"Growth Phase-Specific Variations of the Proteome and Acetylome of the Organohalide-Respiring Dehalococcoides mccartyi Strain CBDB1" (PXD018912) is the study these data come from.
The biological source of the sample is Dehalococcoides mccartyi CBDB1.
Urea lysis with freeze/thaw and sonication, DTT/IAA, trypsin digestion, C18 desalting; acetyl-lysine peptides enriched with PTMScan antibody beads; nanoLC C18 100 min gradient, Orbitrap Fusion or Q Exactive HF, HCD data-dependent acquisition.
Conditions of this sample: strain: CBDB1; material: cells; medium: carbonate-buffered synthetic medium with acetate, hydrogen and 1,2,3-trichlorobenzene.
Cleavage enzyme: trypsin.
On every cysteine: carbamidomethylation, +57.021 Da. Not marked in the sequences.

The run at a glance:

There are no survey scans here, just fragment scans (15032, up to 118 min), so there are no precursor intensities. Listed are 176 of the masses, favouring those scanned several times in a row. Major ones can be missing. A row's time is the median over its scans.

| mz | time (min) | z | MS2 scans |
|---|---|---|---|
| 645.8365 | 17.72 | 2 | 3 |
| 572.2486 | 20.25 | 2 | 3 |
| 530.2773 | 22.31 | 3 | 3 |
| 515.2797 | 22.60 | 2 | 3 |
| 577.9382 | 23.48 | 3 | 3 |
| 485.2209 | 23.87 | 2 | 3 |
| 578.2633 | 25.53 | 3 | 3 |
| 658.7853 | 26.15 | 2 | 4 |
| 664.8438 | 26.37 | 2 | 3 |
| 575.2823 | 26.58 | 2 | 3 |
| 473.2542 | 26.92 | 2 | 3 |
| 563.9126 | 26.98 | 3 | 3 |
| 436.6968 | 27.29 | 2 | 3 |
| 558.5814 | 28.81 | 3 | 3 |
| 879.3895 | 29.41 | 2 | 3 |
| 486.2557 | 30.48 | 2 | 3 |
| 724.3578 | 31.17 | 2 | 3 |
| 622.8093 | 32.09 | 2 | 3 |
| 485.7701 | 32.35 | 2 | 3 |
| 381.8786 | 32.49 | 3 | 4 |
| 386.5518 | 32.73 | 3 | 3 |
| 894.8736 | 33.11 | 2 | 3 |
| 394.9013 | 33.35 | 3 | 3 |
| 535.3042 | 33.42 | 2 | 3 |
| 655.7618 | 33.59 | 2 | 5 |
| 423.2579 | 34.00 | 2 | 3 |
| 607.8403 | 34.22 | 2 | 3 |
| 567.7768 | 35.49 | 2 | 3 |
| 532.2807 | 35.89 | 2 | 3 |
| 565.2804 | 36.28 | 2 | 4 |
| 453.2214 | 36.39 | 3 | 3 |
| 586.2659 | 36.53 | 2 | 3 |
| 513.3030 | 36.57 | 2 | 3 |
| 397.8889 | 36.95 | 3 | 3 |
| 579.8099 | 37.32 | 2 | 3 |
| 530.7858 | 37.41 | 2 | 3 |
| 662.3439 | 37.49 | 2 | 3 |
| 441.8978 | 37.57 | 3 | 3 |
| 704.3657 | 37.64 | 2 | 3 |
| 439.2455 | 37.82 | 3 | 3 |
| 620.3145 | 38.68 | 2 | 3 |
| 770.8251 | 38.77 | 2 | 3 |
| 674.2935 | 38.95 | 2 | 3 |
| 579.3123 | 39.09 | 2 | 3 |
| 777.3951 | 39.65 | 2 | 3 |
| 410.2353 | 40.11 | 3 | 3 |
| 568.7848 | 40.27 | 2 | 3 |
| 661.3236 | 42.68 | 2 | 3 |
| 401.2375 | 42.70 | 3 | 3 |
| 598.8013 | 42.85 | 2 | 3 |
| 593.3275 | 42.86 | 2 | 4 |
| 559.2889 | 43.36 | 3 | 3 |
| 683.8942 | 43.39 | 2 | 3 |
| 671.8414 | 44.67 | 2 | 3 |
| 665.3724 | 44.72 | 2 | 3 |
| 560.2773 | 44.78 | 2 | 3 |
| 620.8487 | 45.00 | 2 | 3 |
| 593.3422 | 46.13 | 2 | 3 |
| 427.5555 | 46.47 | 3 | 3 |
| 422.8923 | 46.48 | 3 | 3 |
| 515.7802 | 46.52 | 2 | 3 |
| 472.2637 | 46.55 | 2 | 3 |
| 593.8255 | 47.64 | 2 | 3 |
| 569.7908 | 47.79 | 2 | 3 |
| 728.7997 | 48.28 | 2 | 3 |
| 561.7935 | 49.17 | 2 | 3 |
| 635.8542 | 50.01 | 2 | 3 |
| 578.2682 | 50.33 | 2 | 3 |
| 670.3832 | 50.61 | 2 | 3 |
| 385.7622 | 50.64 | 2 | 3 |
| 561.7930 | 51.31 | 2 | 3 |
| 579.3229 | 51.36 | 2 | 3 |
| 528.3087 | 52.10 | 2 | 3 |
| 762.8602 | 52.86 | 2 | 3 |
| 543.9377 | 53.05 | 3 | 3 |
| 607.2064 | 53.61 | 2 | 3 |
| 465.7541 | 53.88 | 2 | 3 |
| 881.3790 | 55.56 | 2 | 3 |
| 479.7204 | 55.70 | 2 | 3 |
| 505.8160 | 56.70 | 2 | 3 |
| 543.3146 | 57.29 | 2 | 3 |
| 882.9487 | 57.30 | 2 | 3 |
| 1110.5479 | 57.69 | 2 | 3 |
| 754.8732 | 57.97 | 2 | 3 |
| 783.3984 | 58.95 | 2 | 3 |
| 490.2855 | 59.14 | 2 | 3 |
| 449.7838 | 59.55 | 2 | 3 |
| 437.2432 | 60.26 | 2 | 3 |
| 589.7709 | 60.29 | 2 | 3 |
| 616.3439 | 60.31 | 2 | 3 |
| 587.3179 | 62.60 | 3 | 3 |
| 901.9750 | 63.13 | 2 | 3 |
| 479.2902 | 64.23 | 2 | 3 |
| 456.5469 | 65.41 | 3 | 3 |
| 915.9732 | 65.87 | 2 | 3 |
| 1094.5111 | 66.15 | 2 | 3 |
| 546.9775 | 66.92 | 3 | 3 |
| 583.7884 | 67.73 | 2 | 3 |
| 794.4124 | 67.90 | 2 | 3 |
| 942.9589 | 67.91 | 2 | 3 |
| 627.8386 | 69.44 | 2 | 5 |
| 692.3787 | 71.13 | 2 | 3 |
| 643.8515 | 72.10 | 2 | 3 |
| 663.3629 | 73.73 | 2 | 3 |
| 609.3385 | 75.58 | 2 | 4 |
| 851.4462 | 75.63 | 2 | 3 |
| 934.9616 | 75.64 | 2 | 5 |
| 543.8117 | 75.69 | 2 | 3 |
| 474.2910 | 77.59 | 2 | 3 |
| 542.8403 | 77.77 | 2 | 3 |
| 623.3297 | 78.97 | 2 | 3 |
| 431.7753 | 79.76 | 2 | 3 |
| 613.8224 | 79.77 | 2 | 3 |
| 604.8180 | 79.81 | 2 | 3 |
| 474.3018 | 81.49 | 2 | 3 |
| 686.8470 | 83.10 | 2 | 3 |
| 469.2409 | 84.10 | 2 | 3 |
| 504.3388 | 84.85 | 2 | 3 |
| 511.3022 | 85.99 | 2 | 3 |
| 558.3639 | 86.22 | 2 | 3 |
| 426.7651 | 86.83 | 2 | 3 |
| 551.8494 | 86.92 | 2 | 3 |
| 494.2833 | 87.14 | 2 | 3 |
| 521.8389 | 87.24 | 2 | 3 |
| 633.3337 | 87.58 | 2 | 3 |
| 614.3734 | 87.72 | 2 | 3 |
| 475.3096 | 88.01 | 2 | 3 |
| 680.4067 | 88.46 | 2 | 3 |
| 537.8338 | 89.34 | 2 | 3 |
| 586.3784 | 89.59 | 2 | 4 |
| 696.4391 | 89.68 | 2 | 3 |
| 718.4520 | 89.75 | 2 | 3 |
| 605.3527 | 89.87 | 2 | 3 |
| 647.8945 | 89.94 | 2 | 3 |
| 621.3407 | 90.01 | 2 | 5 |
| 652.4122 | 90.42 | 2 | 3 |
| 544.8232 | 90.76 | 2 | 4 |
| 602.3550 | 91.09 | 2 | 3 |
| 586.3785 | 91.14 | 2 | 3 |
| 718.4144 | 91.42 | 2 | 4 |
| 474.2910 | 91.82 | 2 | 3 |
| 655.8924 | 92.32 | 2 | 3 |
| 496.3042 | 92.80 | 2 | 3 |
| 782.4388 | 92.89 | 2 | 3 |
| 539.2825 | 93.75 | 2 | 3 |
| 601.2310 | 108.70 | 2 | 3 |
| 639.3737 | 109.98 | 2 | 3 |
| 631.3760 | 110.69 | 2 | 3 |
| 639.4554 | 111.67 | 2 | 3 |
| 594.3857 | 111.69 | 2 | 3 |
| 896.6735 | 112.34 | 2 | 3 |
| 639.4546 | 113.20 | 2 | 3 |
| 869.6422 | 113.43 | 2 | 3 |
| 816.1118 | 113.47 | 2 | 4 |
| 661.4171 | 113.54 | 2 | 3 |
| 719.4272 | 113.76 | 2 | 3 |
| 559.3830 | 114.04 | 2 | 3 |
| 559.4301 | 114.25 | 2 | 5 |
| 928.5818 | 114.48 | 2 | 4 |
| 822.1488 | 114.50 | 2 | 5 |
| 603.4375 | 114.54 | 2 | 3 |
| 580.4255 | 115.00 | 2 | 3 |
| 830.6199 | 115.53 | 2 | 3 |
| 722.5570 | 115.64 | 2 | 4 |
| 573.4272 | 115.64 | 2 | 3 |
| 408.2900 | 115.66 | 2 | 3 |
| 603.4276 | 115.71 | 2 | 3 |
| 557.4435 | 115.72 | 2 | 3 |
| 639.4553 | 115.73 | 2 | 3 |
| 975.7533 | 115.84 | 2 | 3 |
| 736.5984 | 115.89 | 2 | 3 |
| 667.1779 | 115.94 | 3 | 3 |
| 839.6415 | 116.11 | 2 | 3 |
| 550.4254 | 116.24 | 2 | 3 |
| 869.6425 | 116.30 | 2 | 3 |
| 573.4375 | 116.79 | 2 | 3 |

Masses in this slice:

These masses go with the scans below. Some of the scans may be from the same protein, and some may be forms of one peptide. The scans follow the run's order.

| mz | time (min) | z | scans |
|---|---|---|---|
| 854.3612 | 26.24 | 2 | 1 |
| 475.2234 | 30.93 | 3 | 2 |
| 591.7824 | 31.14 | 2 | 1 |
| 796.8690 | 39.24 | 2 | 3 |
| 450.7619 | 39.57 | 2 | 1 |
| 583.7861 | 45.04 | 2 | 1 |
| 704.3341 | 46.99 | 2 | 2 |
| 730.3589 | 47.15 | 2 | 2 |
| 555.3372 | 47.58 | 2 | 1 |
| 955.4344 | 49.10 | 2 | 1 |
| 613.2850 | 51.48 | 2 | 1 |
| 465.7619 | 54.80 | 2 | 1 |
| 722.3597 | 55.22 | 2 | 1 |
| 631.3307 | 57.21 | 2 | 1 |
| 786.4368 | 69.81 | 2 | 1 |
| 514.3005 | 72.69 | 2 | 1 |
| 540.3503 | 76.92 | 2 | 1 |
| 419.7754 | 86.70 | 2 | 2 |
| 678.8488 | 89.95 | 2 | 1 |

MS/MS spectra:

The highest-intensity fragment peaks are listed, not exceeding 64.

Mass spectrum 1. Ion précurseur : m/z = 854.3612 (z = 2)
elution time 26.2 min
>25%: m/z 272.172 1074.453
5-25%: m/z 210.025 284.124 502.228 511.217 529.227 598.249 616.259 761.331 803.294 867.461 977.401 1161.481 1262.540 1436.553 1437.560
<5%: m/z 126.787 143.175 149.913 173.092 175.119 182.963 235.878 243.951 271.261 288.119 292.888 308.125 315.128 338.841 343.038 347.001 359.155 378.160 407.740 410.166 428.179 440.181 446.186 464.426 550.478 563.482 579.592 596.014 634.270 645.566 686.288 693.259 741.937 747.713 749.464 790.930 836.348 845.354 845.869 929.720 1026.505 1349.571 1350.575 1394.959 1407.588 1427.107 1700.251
Best candidate: ATEGSTSPSECVDDPR
Probability correct: 0.99
Assigned peaks: 272.172 [y2], 1074.453 [y9], 1161.481 [y10], 1262.540 [y11], 529.227 [b6-H2O], 977.401 [y8], 761.331 [y6], 1437.560 [b14 iso1], 616.259 [b7-H2O], 284.124 [b3-H2O], 1436.553 [b14], 502.228 [y4], 428.179 [b5-H2O], 446.186 [b5], 173.092 [b2], 634.270 [b7], 1350.575 [y12 iso1], 175.119 [y1], 288.119 [TEG internal], 359.155 [b4], 1349.571 [y12], 845.354 [precursor-H2O(2+)]

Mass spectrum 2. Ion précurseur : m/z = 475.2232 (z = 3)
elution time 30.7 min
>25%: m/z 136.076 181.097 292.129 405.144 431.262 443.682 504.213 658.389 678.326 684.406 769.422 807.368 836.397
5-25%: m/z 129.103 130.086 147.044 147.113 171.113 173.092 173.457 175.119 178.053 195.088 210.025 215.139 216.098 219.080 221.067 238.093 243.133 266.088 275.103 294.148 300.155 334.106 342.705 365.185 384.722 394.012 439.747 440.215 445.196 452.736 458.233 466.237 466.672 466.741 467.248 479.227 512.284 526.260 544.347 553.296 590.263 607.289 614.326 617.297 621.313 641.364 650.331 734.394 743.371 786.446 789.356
Best candidate: M[+15.9949]ADAVIEAQNAM[+15.9949]K
Probability correct: 0.99
Assigned peaks: 504.213 [b5], 405.144 [b4], 678.326 [y6], 807.368 [y7], 614.326 [y6-CH4SO], 479.227 [y4], 617.297 [b6], 129.103 [y1-H2O], 147.113 [y1], 607.289 [y5], 743.371 [y7-CH4SO], 365.185 [y3], 334.106 [b3], 590.263 [y5-NH3], 294.148 [y2], 219.080 [b2], 789.356 [y7-H2O], 440.215 [b5-CH4SO], 130.086 [y1-NH3], 553.296 [b6-CH4SO]

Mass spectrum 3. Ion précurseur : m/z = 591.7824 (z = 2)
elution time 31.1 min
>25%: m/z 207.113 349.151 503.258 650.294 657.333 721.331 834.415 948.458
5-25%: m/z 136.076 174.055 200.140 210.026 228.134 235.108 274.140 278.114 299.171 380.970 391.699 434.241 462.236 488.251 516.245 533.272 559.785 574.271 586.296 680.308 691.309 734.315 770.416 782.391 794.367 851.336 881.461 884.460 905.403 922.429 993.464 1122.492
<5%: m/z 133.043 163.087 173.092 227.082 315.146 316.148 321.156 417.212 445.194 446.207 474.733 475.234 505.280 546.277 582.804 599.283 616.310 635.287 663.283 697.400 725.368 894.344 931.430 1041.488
Best candidate: AYNLAM[+15.9949]PSSGR
Probability correct: 0.99
Assigned peaks: 503.258 [y5], 721.331 [y7], 650.294 [y6], 349.151 [b3], 207.113 [a2], 948.458 [y9], 657.333 [y7-CH4SO], 834.415 [y8], 136.076 [imm(Y)], 235.108 [b2], 884.460 [y9-CH4SO], 200.140 [NL-CO internal], 559.785 [precursor-CH4SO(2+)], 462.236 [b4], 586.296 [y6-CH4SO], 770.416 [y8-CH4SO], 228.134 [NL internal], 278.114 [YN internal], 680.308 [b6], 533.272 [b5], 299.171 [NLA internal], 434.241 [a4], 516.245 [b5-NH3], 321.156 [a3], 446.207 [NLAM[+15.9949] internal], 616.310 [b6-CH4SO], 663.283 [b6-NH3], 931.430 [y9-NH3], 475.234 [y9(2+) iso1], 474.733 [y9(2+)], 505.280 [a5]

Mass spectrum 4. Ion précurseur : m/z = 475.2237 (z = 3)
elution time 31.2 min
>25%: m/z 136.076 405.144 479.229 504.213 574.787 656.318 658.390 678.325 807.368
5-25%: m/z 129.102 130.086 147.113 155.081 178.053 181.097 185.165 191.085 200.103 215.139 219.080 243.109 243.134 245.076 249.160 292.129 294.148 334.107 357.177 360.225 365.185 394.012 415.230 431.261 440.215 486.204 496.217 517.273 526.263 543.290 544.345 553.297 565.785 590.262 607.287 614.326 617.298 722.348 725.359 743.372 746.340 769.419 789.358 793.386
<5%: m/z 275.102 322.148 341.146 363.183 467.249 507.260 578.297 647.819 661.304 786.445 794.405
The same precursor as scan 2. The peaks in common include that scan's b6, y1, y2, y3, y4, y5, y6 and y7.
Best candidate: M[+15.9949]ADAVIEAQNAM[+15.9949]K
Probability correct: 0.99
Assigned peaks: 504.213 [b5], 405.144 [b4], 678.325 [y6], 807.368 [y7], 479.229 [y4], 614.326 [y6-CH4SO], 743.372 [y7-CH4SO], 617.298 [b6], 607.287 [y5], 334.107 [b3], 219.080 [b2], 590.262 [y5-NH3], 294.148 [y2], 365.185 [y3], 440.215 [b5-CH4SO], 415.230 [y4-CH4SO], 789.358 [y7-H2O], 746.340 [b7], 129.102 [y1-H2O], 147.113 [y1], 543.290 [y5-CH4SO], 155.081 [b2-CH4SO], 191.085 [a2], 357.177 [ADAV internal], 486.204 [b5-H2O], 130.086 [y1-NH3], 553.297 [b6-CH4SO], 661.304 [y6-NH3], 341.146 [b4-CH4SO]

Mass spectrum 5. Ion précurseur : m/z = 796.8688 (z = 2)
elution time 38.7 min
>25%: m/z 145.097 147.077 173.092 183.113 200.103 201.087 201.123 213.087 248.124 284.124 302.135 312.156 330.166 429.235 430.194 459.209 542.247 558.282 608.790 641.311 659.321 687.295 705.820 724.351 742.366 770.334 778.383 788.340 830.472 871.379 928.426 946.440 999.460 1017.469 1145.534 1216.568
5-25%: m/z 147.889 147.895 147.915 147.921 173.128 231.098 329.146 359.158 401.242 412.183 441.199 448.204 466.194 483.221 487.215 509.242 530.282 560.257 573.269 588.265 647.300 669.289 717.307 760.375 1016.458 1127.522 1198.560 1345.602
Best candidate: VTEVETTGEAQAETAG
Probability correct: 0.99
Assigned peaks: 312.156 [b3-H2O], 330.166 [b3], 248.124 [y3], 284.124 [AET-H2O internal], 429.235 [b4], 173.092 [TA internal], 558.282 [b5], 946.440 [b9], 1017.469 [b10], 1145.534 [b11], 742.366 [b7-H2O], 459.209 [TEVE internal], 145.097 [TA-CO internal], 201.123 [b2], 430.194 [y5-H2O], 1216.568 [b12], 302.135 [AET internal], 659.321 [b6], 928.426 [b9-H2O], 213.087 [TE-H2O internal], 147.077 [y2], 200.103 [AQ internal], 201.087 [EA internal], 183.113 [b2-H2O], 999.460 [b10-H2O], 641.311 [b6-H2O], 401.242 [a4], 760.375 [b7], 1127.522 [b11-H2O], 359.158 [y4-H2O], 1345.602 [b13], 530.282 [a5], 647.300 [y7], 448.204 [y5], 329.146 [EAQ internal], 231.098 [TE internal], 1198.560 [b12-H2O], 173.128 [a2]

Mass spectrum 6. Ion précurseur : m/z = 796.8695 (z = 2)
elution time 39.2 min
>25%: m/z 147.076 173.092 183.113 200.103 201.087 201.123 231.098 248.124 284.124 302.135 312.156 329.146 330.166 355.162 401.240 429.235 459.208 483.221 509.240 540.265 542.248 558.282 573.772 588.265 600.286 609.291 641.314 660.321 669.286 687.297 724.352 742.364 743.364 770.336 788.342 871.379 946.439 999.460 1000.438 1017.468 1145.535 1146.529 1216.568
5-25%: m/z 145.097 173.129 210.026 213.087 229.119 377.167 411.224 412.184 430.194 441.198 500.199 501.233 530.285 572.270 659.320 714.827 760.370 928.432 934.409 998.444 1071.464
Same precursor as scan 5. The peaks in common include that scan's b6, b7, b9, b10, b11, b12, y2 and y3.
Best candidate: VTEVETTGEAQAETAG
Probability correct: 0.99
Assigned peaks: 312.156 [b3-H2O], 173.092 [TA internal], 429.235 [b4], 284.124 [AET-H2O internal], 330.166 [b3], 248.124 [y3], 558.282 [b5], 946.439 [b9], 1017.468 [b10], 1146.529 [b11 iso1], 1145.535 [b11], 201.123 [b2], 641.314 [b6-H2O], 459.208 [TEVE internal], 1216.568 [b12], 302.135 [AET internal], 401.240 [a4], 147.076 [y2], 183.113 [b2-H2O], 201.087 [EA internal], 200.103 [AQ internal], 540.265 [b5-H2O], 231.098 [TE internal], 742.364 [b7-H2O], 999.460 [b10-H2O], 329.146 [EAQ internal], 760.370 [b7], 430.194 [y5-H2O], 934.409 [y10], 928.432 [b9-H2O], 530.285 [a5], 411.224 [b4-H2O], 659.320 [b6], 145.097 [TA-CO internal], 377.167 [y4], 229.119 [EV internal], 213.087 [TE-H2O internal], 173.129 [a2]

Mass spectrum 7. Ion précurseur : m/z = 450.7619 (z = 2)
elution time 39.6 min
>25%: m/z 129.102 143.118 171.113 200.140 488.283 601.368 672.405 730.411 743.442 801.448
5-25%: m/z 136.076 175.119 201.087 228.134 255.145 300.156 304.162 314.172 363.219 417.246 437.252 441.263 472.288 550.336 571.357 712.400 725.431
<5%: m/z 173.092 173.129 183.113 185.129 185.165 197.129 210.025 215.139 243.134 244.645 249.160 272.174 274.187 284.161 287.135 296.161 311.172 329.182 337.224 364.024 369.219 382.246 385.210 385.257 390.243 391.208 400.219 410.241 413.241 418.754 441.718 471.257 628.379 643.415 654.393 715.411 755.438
Best candidate: VAELALER
Probability correct: 0.99
Assigned peaks: 730.411 [y6], 801.448 [y7], 601.368 [y5], 488.283 [y4], 171.113 [b2], 143.118 [a2], 300.156 [b3], 417.246 [y3], 175.119 [y1], 304.162 [y2], 712.400 [y6-H2O], 201.087 [AE internal], 314.172 [AEL internal], 173.092 [AE-CO internal], 215.139 [EL-CO internal], 243.134 [EL internal], 244.645 [y4(2+)], 385.210 [AELA internal], 413.241 [b4], 400.219 [y3-NH3], 287.135 [y2-NH3], 185.129 [LA internal], 296.161 [AEL-H2O internal], 471.257 [y4-NH3]

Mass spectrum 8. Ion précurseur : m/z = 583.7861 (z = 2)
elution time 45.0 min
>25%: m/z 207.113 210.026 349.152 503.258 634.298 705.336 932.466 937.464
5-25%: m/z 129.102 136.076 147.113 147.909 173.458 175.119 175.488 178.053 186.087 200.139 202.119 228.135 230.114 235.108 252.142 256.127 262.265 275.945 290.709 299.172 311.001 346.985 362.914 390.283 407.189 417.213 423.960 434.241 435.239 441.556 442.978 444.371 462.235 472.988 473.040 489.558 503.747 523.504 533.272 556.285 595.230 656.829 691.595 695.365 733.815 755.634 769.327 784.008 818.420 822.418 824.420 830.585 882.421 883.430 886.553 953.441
Against scan 3, this peptide measures about 15.99 Da lighter. Recurring here: scan 3's b2, b3, b4, b5 and y5. Moved by the same mass: that scan's y6 to 634.298, y7 to 705.336, y8 to 818.420, y9 to 932.466.
Best candidate: AYNLAMPSSGR
Probability correct: 0.99
Assigned peaks: 705.336 [y7], 503.258 [y5], 634.298 [y6], 932.466 [y9], 349.152 [b3], 207.113 [a2], 818.420 [y8], 136.076 [imm(Y)], 235.108 [b2], 462.235 [b4], 200.139 [NL-CO internal], 228.135 [NL internal], 533.272 [b5], 434.241 [a4], 175.119 [y1], 299.172 [NLA internal]

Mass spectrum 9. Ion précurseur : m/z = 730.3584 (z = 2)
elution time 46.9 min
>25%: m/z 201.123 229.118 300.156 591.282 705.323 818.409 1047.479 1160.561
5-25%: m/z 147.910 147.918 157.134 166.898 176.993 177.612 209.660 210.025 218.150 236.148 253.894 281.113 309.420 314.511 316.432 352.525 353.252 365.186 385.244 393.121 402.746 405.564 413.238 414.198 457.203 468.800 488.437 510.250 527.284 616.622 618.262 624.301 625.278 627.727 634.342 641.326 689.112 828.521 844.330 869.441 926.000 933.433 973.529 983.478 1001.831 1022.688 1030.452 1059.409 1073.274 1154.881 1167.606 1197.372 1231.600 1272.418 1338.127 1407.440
Best candidate: VEAINDLNPEM[+15.9949]AK
Probability correct: 0.99
Assigned peaks: 1047.479 [y9], 591.282 [y5], 300.156 [b3], 229.118 [b2], 705.323 [y6], 818.409 [y7], 1160.561 [y10], 201.123 [a2], 1231.600 [y11], 933.433 [y8], 527.284 [b5], 983.478 [y9-CH4SO], 385.244 [a4], 414.198 [AIND internal], 869.441 [b8], 413.238 [b4], 624.301 [b6-H2O], 365.186 [y3], 641.326 [y6-CH4SO], 1167.606 [y11-CH4SO], 218.150 [y2], 1030.452 [y9-NH3], 625.278 [b6-NH3], 457.203 [NDLN internal]

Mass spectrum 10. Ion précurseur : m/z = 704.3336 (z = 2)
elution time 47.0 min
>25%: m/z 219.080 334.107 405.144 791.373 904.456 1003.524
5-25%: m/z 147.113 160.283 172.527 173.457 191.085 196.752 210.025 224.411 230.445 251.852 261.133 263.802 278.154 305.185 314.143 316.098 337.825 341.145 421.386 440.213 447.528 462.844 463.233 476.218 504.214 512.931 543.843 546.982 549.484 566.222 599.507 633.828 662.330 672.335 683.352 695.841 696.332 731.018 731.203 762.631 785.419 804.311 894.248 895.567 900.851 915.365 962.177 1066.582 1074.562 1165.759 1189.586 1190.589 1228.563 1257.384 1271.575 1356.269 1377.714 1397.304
Against scan 2, the neutral mass is about 16.00 Da lighter. Recurring here: scan 2's b2, b3, b4, b5 and y1. Shifted by that mass: that scan's y2 to 278.154, y4 to 463.233, y6 to 662.330, y7 to 791.373.
Best candidate: M[+15.9949]ADAVIEAQNAMK
Probability correct: 0.99
Assigned peaks: 904.456 [y8], 405.144 [b4], 791.373 [y7], 1003.524 [y9], 219.080 [b2], 334.107 [b3], 504.214 [b5], 191.085 [a2], 1190.589 [y11 iso1], 1189.586 [y11], 1074.562 [y10], 662.330 [y6], 476.218 [a5], 463.233 [y4], 316.098 [b3-H2O], 341.145 [b4-CH4SO], 672.335 [precursor-CH4SO(2+)], 278.154 [y2], 440.213 [b5-CH4SO], 314.143 [AQN internal], 147.113 [y1]

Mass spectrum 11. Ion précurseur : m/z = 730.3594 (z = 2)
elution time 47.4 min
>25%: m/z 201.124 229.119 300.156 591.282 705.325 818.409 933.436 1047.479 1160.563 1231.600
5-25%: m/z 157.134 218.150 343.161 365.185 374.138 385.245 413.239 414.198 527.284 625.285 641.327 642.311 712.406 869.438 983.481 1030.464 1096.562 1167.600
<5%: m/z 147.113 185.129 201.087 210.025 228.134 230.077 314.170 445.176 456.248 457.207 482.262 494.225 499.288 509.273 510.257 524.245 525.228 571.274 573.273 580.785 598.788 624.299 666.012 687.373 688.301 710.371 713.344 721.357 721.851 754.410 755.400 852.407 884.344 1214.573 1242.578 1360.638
Same precursor as scan 9. The peaks in common include scan 9's y3, y5, y6, y7, y8, y9, y10 and y11.
Best candidate: VEAINDLNPEM[+15.9949]AK
Probability correct: 0.99
Assigned peaks: 1047.479 [y9], 300.156 [b3], 591.282 [y5], 229.119 [b2], 705.325 [y6], 1231.600 [y11], 933.436 [y8], 818.409 [y7], 201.124 [a2], 1160.563 [y10], 983.481 [y9-CH4SO], 385.245 [a4], 527.284 [b5], 869.438 [b8], 157.134 [AI-CO internal], 641.327 [y6-CH4SO], 413.239 [b4], 414.198 [AIND internal], 642.311 [b6], 365.185 [y3], 218.150 [y2], 1167.600 [y11-CH4SO], 343.161 [IND internal], 625.285 [b6-NH3], 374.138 [PEM[+15.9949] internal], 1096.562 [y10-CH4SO], 185.129 [AI internal], 1214.573 [y11-NH3], 755.400 [b7], 624.299 [b6-H2O], 573.273 [y5-H2O], 580.785 [y10(2+)], 721.851 [precursor-NH3(2+)], 754.410 [y7-CH4SO], 1360.638 [y12], 314.170 [EAI internal], 147.113 [y1], 230.077 [ND internal], 524.245 [y9(2+)], 688.301 [y6-NH3], 445.176 [PEM[+15.9949]A internal], 457.207 [NDLN internal], 499.288 [a5], 201.087 [EA internal], 721.357 [precursor-H2O(2+)], 852.407 [b8-NH3], 509.273 [b5-H2O], 494.225 [y4], 510.257 [b5-NH3], 456.248 [INDL internal], 228.134 [IN internal], 1242.578 [b11]

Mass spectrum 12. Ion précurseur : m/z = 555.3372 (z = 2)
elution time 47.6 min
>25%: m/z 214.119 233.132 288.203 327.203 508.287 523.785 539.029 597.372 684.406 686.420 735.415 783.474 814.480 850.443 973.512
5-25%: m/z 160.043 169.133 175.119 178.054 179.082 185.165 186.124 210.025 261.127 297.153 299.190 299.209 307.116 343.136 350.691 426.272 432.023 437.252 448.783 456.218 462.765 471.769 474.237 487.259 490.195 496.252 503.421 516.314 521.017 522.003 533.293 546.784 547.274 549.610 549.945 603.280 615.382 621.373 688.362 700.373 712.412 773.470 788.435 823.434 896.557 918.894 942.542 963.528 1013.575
Best candidate: [+43.0058]-GLIVSPPKAGK
Probability correct: 0.25
Assigned peaks: 783.474 [y8], 684.406 [y7], 597.372 [y6], 327.203 [b3], 214.119 [b2], 426.272 [b4], 186.124 [a2], 448.783 [y9(2+)], 896.557 [y9], 299.209 [a3], 299.190 [y6(2+)]

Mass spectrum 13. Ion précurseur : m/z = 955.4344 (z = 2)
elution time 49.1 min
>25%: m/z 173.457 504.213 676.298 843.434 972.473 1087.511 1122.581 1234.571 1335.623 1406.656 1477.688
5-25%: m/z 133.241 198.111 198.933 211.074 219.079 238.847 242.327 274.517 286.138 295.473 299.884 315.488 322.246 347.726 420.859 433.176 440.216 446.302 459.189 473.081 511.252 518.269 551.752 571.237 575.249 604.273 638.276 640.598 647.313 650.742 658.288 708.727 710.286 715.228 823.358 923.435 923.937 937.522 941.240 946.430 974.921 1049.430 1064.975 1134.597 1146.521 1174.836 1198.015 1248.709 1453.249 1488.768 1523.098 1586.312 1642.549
Best candidate: GEVM[+15.9949]AATFDEPVENQTR
Probability correct: 0.99
Assigned peaks: 843.434 [y7], 1335.623 [y11], 1234.571 [y10], 1406.656 [y12], 1087.511 [y9], 972.473 [y8], 504.213 [b5], 1477.688 [y13], 676.298 [b7], 946.430 [precursor-H2O(2+)], 286.138 [b3], 518.269 [y4], 923.937 [precursor-CH4SO(2+) iso1], 647.313 [y5], 575.249 [b6], 433.176 [b4], 440.216 [b5-CH4SO], 658.288 [b7-H2O], 511.252 [b6-CH4SO], 1049.430 [b10-H2O], 923.435 [precursor-CH4SO(2+)], 823.358 [b8], 219.079 [M[+15.9949]A internal]

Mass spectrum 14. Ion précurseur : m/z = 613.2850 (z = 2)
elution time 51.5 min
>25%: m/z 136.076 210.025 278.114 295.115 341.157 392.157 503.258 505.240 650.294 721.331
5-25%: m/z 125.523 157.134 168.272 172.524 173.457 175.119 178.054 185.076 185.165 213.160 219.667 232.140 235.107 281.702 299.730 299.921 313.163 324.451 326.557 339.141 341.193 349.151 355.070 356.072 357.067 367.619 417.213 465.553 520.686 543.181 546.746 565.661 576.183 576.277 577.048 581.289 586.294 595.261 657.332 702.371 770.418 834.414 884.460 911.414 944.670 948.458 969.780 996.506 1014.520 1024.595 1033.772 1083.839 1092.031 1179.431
Against scan 3, the neutral mass is about 43.01 Da heavier. Recurring here: that scan's y5, y6, y7, y8 and y9. Shifted by that mass: scan 3's b2 to 278.114, b3 to 392.157, b4 to 505.240, b5 to 576.277.
Best candidate: [+43.0058]-AYNLAM[+15.9949]PSSGR
Probability correct: 0.85
Assigned peaks: 503.258 [y5], 721.331 [y7], 650.294 [y6], 278.114 [b2], 505.240 [b4], 392.157 [b3], 136.076 [imm(Y)], 657.332 [y7-CH4SO], 948.458 [y9], 576.277 [b5], 834.414 [y8], 770.418 [y8-CH4SO], 586.294 [y6-CH4SO], 884.460 [y9-CH4SO], 581.289 [precursor-CH4SO(2+)], 232.140 [y2], 175.119 [y1]

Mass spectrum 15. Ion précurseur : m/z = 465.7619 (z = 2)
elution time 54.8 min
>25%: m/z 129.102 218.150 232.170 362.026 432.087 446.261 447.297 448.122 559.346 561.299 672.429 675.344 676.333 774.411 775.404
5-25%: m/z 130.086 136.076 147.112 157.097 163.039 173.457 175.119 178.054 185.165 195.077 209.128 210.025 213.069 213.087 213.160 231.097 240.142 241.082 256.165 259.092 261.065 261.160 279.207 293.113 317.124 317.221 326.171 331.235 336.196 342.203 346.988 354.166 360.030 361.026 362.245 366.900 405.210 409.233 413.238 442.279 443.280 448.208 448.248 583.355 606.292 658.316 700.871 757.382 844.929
Best candidate: EELLDIAK
Probability correct: 0.98
Assigned peaks: 446.261 [y4], 559.346 [y5], 672.429 [y6], 129.102 [y1-H2O], 218.150 [y2], 354.166 [b3-H2O], 331.235 [y3], 241.082 [b2-H2O], 231.097 [a2], 342.203 [LLD internal], 259.092 [b2], 147.112 [y1], 413.238 [LDIA internal], 130.086 [y1-NH3]

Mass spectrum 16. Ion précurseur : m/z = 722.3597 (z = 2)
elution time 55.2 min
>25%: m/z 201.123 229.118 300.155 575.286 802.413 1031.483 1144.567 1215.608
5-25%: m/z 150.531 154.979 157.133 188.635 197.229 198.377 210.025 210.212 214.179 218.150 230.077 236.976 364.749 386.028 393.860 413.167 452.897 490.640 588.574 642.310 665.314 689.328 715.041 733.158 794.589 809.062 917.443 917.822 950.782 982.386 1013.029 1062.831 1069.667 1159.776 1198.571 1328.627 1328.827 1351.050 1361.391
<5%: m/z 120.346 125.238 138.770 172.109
Relative to scan 9, the neutral mass is about 16.00 Da lighter. Recurring here: that scan's b2, b3 and y2. Moved by the same mass: that scan's y5 to 575.286, y6 to 689.328, y7 to 802.413, y8 to 917.443, y9 to 1031.483.
Best candidate: VEAINDLNPEMAK
Probability correct: 0.99
Assigned peaks: 1031.483 [y9], 300.155 [b3], 229.118 [b2], 575.286 [y5], 1215.608 [y11], 1144.567 [y10], 201.123 [a2], 802.413 [y7], 917.443 [y8], 689.328 [y6], 230.077 [ND internal], 642.310 [b6], 1198.571 [y11-NH3], 218.150 [y2]

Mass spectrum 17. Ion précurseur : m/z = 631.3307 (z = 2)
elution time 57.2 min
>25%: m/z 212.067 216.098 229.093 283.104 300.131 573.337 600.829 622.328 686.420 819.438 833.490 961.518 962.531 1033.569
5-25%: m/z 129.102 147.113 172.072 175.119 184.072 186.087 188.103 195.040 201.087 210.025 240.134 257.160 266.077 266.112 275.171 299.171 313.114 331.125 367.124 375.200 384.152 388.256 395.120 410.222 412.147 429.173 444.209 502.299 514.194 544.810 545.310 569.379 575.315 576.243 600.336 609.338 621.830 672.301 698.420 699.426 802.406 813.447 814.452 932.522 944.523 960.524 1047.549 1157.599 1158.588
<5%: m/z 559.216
Best candidate: NNAEFLANLQK
Probability correct: 0.99
Assigned peaks: 833.490 [y7], 962.531 [y8], 229.093 [b2], 573.337 [y5], 1033.569 [y9], 686.420 [y6], 300.131 [b3], 622.328 [precursor-H2O(2+)], 283.104 [b3-NH3], 212.067 [b2-NH3], 502.299 [y4], 412.147 [b4-NH3], 429.173 [b4], 944.523 [y8-H2O], 388.256 [y3], 672.301 [b6-NH3], 275.171 [y2], 147.113 [y1], 129.102 [y1-H2O], 257.160 [y2-H2O], 576.243 [b5], 186.087 [NA internal], 299.171 [LAN internal], 201.087 [AE internal], 559.216 [b5-NH3]
Further peaks fit a co-eluting peptide: NTDIPFSINNK (2+, m/z 631.82): 216.098 [b2], 331.125 [b3], 375.200 [y3], 444.209 [b4], 575.315 [y5], 819.438 [y7], 932.522 [y8], 1047.549 [y9]

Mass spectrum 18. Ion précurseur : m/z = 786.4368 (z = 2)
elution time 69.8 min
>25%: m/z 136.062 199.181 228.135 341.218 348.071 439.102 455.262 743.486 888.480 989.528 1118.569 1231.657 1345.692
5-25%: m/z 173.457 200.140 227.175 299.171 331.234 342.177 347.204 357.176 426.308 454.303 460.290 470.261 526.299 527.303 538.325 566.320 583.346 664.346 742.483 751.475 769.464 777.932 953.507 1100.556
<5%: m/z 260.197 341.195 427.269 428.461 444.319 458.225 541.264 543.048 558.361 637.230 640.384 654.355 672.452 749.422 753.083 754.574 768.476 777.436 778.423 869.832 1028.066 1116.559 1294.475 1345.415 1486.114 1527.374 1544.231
Best candidate: LINLETTPTELATR
Probability correct: 0.99
Assigned peaks: 989.528 [y9], 1118.569 [y10], 341.218 [b3], 888.480 [y8], 228.135 [IN internal], 199.181 [a2], 1345.692 [y12], 1231.657 [y11], 227.175 [b2], 200.140 [IN-CO internal], 357.176 [NLE internal], 470.261 [INLE internal], 454.303 [b4], 426.308 [a4], 583.346 [b5], 664.346 [y12-H2O(2+)], 460.290 [y4], 1100.556 [y10-H2O], 566.320 [b5-NH3], 347.204 [y3], 777.932 [precursor-H2O(2+) iso1], 458.225 [NLET internal], 777.436 [precursor-H2O(2+)]

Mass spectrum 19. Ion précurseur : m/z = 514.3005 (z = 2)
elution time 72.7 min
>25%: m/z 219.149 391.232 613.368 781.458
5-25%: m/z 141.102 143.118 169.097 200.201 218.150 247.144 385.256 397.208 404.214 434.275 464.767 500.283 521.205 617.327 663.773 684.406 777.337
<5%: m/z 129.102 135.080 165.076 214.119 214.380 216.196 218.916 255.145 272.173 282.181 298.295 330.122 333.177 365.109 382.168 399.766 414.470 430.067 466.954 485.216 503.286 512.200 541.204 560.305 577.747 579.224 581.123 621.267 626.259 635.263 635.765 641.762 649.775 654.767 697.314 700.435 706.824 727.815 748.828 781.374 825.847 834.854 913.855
Best candidate: VFPALDIPR
Probability correct: 0.99
Assigned peaks: 391.232 [y7(2+)], 781.458 [y7], 219.149 [a2], 613.368 [y5], 684.406 [y6], 169.097 [PA internal], 385.256 [y3], 500.283 [y4], 247.144 [b2], 141.102 [PA-CO internal], 464.767 [y8(2+)], 397.208 [PALD internal], 272.173 [y2], 282.181 [PAL internal], 255.145 [y2-NH3]

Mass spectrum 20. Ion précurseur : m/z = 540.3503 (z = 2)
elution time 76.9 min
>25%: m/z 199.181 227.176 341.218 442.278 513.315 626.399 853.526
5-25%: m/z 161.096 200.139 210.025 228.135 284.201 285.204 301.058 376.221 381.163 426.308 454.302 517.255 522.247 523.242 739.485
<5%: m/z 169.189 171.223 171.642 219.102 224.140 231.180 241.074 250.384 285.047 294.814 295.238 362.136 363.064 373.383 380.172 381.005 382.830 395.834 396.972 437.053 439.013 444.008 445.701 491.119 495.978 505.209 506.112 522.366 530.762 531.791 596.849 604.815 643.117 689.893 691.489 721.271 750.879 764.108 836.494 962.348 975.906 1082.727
Best candidate: LINLIAPIGR
Probability correct: 0.99
Assigned peaks: 853.526 [y8], 513.315 [y5], 626.399 [y6], 341.218 [b3], 199.181 [a2], 442.278 [y4], 227.176 [b2], 739.485 [y7], 454.302 [b4], 228.135 [IN internal], 426.308 [a4], 200.139 [IN-CO internal], 836.494 [y8-NH3]

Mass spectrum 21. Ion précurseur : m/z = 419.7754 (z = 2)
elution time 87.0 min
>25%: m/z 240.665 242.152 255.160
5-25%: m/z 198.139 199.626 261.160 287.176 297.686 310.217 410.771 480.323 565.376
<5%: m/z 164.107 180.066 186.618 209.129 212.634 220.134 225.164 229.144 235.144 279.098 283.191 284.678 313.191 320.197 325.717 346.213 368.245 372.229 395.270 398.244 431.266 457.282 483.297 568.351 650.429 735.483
Best candidate: unassigned

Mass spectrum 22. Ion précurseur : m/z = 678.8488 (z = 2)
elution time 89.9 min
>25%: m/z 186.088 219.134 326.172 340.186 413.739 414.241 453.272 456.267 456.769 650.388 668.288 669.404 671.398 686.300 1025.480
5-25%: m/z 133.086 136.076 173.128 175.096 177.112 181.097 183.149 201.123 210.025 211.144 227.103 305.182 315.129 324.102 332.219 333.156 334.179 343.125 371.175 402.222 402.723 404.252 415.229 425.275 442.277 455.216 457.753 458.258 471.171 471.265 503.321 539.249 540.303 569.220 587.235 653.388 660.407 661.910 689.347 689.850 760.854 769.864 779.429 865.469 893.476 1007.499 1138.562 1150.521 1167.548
Best candidate: ESGSPEVPLELSI
Probability correct: 0.90
Assigned peaks: 671.398 [y6], 219.134 [y2], 686.300 [b7], 340.186 [PLE internal], 1025.480 [b10], 668.288 [b7-H2O], 453.272 [PLEL internal], 326.172 [PEV internal], 540.303 [PLELS internal], 201.123 [y2-H2O], 1138.562 [b11], 343.125 [b4-H2O], 569.220 [b6-H2O], 332.219 [y3], 653.388 [y6-H2O], 587.235 [b6]

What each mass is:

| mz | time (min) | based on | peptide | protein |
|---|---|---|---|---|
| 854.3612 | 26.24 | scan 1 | ATEGSTSPSECVDDPR | Transcriptional regulator (A0A916KNK5) |
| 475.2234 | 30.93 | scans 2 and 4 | M[+15.9949]ADAVIEAQNAM[+15.9949]K | rpsB |
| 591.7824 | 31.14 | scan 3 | AYNLAM[+15.9949]PSSGR | rho |
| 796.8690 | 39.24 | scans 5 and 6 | VTEVETTGEAQAETAG | rpsB |
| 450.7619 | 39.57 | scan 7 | VAELALER | rho |
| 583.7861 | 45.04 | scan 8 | AYNLAMPSSGR | rho |
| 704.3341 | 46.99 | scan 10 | M[+15.9949]ADAVIEAQNAMK | rpsB |
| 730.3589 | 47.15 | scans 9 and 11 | VEAINDLNPEM[+15.9949]AK | rho |
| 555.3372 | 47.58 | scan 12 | [+43.0058]-GLIVSPPKAGK (only a guess) | rho, if the peptide is right |
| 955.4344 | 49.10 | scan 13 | GEVM[+15.9949]AATFDEPVENQTR | rho |
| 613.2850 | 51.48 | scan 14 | [+43.0058]-AYNLAM[+15.9949]PSSGR | rho |
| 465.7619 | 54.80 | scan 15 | EELLDIAK | rho |
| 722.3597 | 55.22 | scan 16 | VEAINDLNPEMAK | rho |
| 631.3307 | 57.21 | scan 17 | NNAEFLANLQK | rho |
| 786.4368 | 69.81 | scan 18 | LINLETTPTELATR | rho |
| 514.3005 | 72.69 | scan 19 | VFPALDIPR | rho |
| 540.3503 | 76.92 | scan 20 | LINLIAPIGR | rho |
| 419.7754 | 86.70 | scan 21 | no label | - |
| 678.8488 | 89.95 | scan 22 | ESGSPEVPLELSI | Transcriptional regulator (A0A916KNK5) |

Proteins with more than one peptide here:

- Scans 1 and 22: 2 peptides of Transcriptional regulator (cbdbA1685, A0A916KNK5). These scans cover residues 82-97 and 136-148 of its 148 residues.
- Scans 2, 4, 5, 6 and 10: 2 peptides of Small ribosomal subunit protein uS2 (rpsB, Q3ZZC1). These scans cover residues 217-245 of its 245 residues.
- Scans 3, 7, 8, 9, 11, 13, 14, 15, 16, 17, 18, 19 and 20: 9 peptides of Transcription termination factor Rho (rho, A0A916P5H5). These scans cover residues 17-24, 119-131, 147-170, 225-249, 273-283, 354-362 and 412-422 of its 424 residues. Scan 12 may belong here too.